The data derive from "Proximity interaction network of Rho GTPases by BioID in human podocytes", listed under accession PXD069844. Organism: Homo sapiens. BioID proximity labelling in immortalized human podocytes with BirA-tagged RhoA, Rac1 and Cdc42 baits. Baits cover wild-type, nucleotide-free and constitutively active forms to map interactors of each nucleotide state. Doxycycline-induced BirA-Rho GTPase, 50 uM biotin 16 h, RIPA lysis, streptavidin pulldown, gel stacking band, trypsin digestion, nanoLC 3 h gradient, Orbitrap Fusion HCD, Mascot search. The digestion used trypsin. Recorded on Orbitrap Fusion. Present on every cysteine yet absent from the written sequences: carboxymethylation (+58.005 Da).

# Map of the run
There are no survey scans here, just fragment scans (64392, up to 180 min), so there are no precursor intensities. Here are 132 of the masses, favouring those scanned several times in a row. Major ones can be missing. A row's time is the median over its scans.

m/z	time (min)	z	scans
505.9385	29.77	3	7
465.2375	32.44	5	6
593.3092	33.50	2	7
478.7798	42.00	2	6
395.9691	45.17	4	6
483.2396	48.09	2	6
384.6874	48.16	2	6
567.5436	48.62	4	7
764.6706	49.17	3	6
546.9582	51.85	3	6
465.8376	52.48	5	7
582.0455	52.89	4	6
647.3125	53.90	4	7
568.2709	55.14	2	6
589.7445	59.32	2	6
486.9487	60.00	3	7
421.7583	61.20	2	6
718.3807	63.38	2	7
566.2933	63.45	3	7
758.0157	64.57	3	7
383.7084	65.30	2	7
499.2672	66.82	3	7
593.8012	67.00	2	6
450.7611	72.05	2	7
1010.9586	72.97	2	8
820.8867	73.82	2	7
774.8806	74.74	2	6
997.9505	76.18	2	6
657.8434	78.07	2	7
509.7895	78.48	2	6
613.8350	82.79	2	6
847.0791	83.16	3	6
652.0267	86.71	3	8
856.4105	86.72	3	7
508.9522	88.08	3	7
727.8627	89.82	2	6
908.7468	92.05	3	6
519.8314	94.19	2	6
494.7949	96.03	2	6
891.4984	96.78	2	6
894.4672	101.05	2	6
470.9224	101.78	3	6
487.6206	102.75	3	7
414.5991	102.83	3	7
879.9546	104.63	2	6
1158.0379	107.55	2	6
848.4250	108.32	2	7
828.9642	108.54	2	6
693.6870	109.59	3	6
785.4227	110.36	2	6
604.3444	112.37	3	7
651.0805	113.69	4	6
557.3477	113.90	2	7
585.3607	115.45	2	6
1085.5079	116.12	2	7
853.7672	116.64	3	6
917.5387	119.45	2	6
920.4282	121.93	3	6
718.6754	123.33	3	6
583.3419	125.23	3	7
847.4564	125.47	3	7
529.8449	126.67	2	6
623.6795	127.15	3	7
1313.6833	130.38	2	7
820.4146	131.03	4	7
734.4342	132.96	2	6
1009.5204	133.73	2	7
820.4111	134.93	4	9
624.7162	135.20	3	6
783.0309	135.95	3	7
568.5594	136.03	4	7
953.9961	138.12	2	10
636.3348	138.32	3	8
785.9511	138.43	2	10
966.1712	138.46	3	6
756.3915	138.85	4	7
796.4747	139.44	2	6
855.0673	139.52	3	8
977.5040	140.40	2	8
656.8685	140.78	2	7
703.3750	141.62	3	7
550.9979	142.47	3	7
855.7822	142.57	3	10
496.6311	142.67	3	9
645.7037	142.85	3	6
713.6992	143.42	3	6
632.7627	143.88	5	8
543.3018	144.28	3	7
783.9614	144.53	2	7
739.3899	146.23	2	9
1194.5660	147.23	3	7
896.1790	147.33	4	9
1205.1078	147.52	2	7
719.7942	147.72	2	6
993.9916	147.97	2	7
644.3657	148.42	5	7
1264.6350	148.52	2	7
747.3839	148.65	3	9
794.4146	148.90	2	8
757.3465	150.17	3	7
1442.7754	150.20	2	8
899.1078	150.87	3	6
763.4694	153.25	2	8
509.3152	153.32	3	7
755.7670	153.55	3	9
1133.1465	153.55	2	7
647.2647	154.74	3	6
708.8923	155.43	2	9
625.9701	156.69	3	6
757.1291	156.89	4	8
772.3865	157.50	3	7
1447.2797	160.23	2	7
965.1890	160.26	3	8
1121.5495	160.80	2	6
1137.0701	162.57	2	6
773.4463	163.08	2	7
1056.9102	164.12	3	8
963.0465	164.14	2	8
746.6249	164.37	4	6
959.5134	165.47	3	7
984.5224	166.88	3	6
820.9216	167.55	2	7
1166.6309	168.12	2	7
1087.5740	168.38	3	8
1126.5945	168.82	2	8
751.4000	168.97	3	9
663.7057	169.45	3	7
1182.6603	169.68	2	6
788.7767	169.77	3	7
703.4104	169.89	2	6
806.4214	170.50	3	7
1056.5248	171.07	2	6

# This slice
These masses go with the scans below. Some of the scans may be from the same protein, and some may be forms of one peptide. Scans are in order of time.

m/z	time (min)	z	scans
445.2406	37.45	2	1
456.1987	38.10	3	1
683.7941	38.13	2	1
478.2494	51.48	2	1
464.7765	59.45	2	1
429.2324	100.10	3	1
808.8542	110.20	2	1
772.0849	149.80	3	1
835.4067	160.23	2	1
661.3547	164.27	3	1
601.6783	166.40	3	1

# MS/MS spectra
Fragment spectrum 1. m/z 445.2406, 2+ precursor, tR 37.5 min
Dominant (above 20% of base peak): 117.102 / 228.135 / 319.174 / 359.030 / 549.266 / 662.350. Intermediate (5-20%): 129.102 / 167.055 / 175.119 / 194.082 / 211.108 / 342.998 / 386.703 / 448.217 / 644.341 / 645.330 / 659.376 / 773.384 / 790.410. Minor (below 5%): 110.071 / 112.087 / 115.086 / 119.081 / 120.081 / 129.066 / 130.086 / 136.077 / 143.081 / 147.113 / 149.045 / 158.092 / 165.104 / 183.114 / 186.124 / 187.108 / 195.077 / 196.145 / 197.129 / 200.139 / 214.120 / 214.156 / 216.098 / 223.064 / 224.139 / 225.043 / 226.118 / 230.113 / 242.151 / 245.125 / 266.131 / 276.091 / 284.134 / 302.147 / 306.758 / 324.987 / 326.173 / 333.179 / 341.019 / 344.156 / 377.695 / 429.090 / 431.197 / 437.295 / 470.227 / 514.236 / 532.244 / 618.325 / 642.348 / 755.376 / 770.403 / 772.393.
Explained peaks: 175.119 [y(1) +R]; 319.174 [y(3) +GS]; 448.217 [y(4) +E]; 549.266 [y(5) +T]; 662.350 [y(6) +L]; 790.410 [y(7) +Q]; 228.135 [b(2) +VQ]; 158.092 [y(1)-17]; 245.125 [y(2)-17]; 302.147 [y(3)-17]; 216.098 [y(4)-17^2+]; 532.244 [y(5)-17]; 266.131 [y(5)-18^2+]; 644.341 [y(6)-18]; 772.393 [y(7)-18]; 773.384 [y(7)-17]; 386.703 [y(7)-18^2+]; 211.108 [b(2)-17]; 200.139 [a(2)]; 214.156 [QL-28 internal]; 242.151 [QL internal]; 112.087 [immonium R-17]
Assignment: VQLTEGSR
Estimated confidence: near certain, 99%
Competing matches: nothing close

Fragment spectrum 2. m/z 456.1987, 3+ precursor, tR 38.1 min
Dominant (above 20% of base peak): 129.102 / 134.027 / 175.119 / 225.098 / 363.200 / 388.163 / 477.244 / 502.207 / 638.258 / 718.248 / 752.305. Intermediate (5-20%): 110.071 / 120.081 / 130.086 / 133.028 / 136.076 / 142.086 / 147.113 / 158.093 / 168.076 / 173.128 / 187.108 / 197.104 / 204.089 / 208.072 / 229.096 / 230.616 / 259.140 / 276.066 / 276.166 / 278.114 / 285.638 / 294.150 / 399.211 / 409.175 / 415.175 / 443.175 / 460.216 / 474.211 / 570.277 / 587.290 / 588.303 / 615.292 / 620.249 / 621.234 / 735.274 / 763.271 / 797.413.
Explained peaks: 175.119 [y(1) +R]; 276.166 [y(2) +T]; 363.200 [y(3) +S]; 477.244 [y(4) +N]; 638.258 [y(5) +C]; 752.305 [y(6) +N]; 225.098 [b(2) +SH]; 388.163 [b(3) +Y]; 502.207 [b(4) +N]; 615.292 [b(5) +I]; 158.093 [y(1)-17]; 259.140 [y(2)-17]; 460.216 [y(4)-17]; 620.249 [y(5)-18]; 621.234 [y(5)-17]; 735.274 [y(6)-17]; 197.104 [a(2)]; 474.211 [a(4)]; 276.066 [NC internal]; 278.114 [YN internal]; 415.175 [HYN internal]; 110.071 [immonium H]; 136.076 [immonium Y]
Assignment: SHYNINCNSTR
Estimated confidence: near certain, 99%
Competing matches: nothing close

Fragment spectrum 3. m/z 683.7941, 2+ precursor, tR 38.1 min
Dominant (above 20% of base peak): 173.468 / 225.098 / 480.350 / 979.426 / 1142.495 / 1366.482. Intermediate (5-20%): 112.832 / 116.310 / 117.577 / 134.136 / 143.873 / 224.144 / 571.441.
Explained peaks: 979.426 [y(8)]; 1142.495 [y(9) +Y]; 225.098 [b(2) +SH]
Assignment: SHYNINCNSTR
Estimated confidence: toss-up, 60%
Competing matches: nothing close

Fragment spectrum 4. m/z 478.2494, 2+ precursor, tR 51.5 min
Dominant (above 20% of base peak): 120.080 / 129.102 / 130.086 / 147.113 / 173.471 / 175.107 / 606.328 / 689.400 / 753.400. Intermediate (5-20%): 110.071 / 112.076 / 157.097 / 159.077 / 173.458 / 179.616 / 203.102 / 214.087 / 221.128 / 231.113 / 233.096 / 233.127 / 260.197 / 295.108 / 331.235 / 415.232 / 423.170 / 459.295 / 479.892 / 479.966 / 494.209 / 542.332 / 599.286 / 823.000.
Explained peaks: 147.113 [y(1) +K]; 260.197 [y(2) +I]; 331.235 [y(3) +A]; 459.295 [y(4) +Q]; 606.328 [y(5) +M(ox)]; 753.400 [y(6) +F]; 203.102 [b(2) +TT]; 129.102 [y(1)-18]; 130.086 [y(1)-17]; 542.332 [y(5)-64]; 689.400 [y(6)-64]; 175.107 [a(2)]; 423.170 [FM(ox)Q internal]; 494.209 [FM(ox)QA internal]; 120.080 [immonium F]
Assignment: TTFM(ox)QAIK
Estimated confidence: near certain, 99%
Competing matches: nothing close

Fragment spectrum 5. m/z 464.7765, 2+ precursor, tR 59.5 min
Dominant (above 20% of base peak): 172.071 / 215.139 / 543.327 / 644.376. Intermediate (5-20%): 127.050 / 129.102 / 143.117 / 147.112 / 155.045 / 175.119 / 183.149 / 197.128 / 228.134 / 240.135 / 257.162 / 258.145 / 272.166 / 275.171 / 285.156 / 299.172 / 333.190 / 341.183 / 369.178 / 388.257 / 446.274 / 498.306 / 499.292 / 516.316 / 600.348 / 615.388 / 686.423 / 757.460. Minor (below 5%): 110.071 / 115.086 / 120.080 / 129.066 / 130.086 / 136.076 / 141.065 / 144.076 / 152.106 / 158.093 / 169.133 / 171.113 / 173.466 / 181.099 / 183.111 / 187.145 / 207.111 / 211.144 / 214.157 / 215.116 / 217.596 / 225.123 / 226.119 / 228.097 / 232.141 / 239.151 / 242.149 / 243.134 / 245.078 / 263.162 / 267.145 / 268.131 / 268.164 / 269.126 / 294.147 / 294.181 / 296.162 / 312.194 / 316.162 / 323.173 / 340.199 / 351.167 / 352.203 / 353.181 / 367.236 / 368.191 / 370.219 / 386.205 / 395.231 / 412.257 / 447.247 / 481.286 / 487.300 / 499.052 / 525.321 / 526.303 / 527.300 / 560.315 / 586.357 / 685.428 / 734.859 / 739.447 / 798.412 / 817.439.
Explained peaks: 147.112 [y(1) +K]; 275.171 [y(2) +Q]; 388.257 [y(3) +I]; 516.316 [y(4) +Q]; 615.388 [y(5) +V]; 686.423 [y(6) +A]; 243.134 [b(2) +EL]; 129.102 [y(1)-18]; 130.086 [y(1)-17]; 257.162 [y(2)-18]; 258.145 [y(2)-17]; 498.306 [y(4)-18]; 499.292 [y(4)-17]; 225.123 [b(2)-18]; 296.162 [b(3)-18]; 395.231 [b(4)-18]; 215.139 [a(2)]; 299.172 [AVQ internal]; 412.257 [LAVQ internal]
Assignment: ELAVQIQK
Estimated confidence: near certain, 98%
Competing matches: nothing close

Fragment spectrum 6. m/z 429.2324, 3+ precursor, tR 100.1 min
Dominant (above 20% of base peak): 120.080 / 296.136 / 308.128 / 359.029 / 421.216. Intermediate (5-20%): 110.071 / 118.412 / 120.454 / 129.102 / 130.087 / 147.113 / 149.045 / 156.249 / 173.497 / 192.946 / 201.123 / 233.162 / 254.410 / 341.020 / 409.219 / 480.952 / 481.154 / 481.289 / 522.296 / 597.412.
Explained peaks: 147.113 [y(1) +K]; 308.128 [y(2) +C]; 421.216 [y(3) +L]; 296.136 [b(3) +ASH]; 409.219 [b(4) +L]; 129.102 [y(1)-18]; 130.087 [y(1)-17]; 110.071 [immonium H]
Assignment: ASHLLETLLCK
Estimated confidence: near certain, 99%
Competing matches: nothing close

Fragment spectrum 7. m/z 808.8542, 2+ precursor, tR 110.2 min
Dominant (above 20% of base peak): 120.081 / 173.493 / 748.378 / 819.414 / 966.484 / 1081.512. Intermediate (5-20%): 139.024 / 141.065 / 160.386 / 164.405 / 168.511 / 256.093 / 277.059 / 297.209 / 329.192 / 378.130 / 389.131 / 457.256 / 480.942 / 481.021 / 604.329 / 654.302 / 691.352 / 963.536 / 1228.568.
Explained peaks: 329.192 [y(3) +GPR]; 457.256 [y(4) +Q]; 604.329 [y(5) +F]; 691.352 [y(6) +S]; 748.378 [y(7) +G]; 819.414 [y(8) +A]; 966.484 [y(9) +F]; 1081.512 [y(10) +D]; 1228.568 [y(11) +F]; 389.131 [b(4)]; 141.065 [b(2)-18]; 256.093 [b(3)-18]; 378.130 [DDF internal]; 120.081 [immonium F]
Assignment: GTDDFDFAGSFQGPR
Estimated confidence: near certain, 99%
Competing matches: nothing close

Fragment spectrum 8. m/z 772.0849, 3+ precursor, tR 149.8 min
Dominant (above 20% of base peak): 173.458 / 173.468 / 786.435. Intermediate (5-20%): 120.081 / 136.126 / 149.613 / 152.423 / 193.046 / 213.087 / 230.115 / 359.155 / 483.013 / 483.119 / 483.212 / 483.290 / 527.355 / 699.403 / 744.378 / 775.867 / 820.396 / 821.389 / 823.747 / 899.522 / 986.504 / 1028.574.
Explained peaks: 527.355 [y(5)]; 699.403 [y(7) +GD]; 786.435 [y(8) +S]; 899.522 [y(9) +I]; 359.155 [TQE internal]
Assignment: TTIAETEVLVTQEISGDLGPLK
Estimated confidence: toss-up, 60%
Competing matches: nothing close

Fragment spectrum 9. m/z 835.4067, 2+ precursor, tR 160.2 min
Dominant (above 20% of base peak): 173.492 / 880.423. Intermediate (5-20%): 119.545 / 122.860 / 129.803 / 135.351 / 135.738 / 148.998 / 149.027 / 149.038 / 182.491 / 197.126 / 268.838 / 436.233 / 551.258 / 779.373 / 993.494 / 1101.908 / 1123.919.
Explained peaks: 436.233 [y(3) +NFR]; 551.258 [y(4) +N(deam)]; 779.373 [y(6) +DL]; 880.423 [y(7) +T]; 993.494 [y(8) +L]
Assignment: VSVEDFLTDLN(deam)NFR
Estimated confidence: very likely, 90%
Competing matches: nothing close

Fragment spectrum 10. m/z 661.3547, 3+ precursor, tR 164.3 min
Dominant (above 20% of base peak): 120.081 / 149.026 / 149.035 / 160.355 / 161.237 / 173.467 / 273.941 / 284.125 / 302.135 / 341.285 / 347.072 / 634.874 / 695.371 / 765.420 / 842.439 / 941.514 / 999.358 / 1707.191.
Explained peaks: 695.371 [y(6)]; 842.439 [y(7) +F]; 941.514 [y(8) +V]; 302.135 [b(3) +DSV]; 284.125 [b(3)-18]; 120.081 [immonium F]
Assignment: DSVIPTLESVVFGINYTK
Estimated confidence: toss-up, 60%
Competing matches: nothing close

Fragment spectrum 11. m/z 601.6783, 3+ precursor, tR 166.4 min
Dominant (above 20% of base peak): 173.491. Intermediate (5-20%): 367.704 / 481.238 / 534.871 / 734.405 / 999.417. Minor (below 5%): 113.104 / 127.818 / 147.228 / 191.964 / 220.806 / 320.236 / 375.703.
Explained peaks: 734.405 [y(5)]; 367.704 [y(5)^2+]
Assignment: AFPVLLLDTVPWYLR
Estimated confidence: toss-up, 60%
Competing matches: nothing close

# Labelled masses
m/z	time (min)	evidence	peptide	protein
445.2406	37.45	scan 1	VQLTEGSR	DIAPH3
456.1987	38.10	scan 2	SHYNINCNSTR	DIAPH3
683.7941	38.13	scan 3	SHYNINCNSTR (uncertain)	DIAPH3, if the peptide is right
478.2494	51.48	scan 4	TTFM(ox)QAIK	DIAPH3
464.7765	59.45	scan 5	ELAVQIQK	EIF4A3
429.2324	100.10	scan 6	ASHLLETLLCK	CEBPZ
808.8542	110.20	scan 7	GTDDFDFAGSFQGPR	CEBPZ
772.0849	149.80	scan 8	TTIAETEVLVTQEISGDLGPLK (uncertain)	EHBP1L1, if the peptide is right
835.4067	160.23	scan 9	VSVEDFLTDLN(deam)NFR	DIAPH3
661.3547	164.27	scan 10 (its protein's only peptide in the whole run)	DSVIPTLESVVFGINYTK (uncertain)	FAM135A, if the peptide is right (rests on one peptide)
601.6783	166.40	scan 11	AFPVLLLDTVPWYLR (uncertain)	PIGT, if the peptide is right

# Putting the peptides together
- Scans 1, 2, 4 and 9: 4 peptides of Protein diaphanous homolog 3 (DIAPH3, Q9NSV4). These scans cover residues 992-1013 and 1111-1129 of its 1193 residues. Scan 3 may belong here too.
- Scans 6 and 7: 2 peptides of CCAAT/enhancer-binding protein zeta (CEBPZ, Q03701). These scans cover residues 402-412 and 950-964 of its 1054 residues.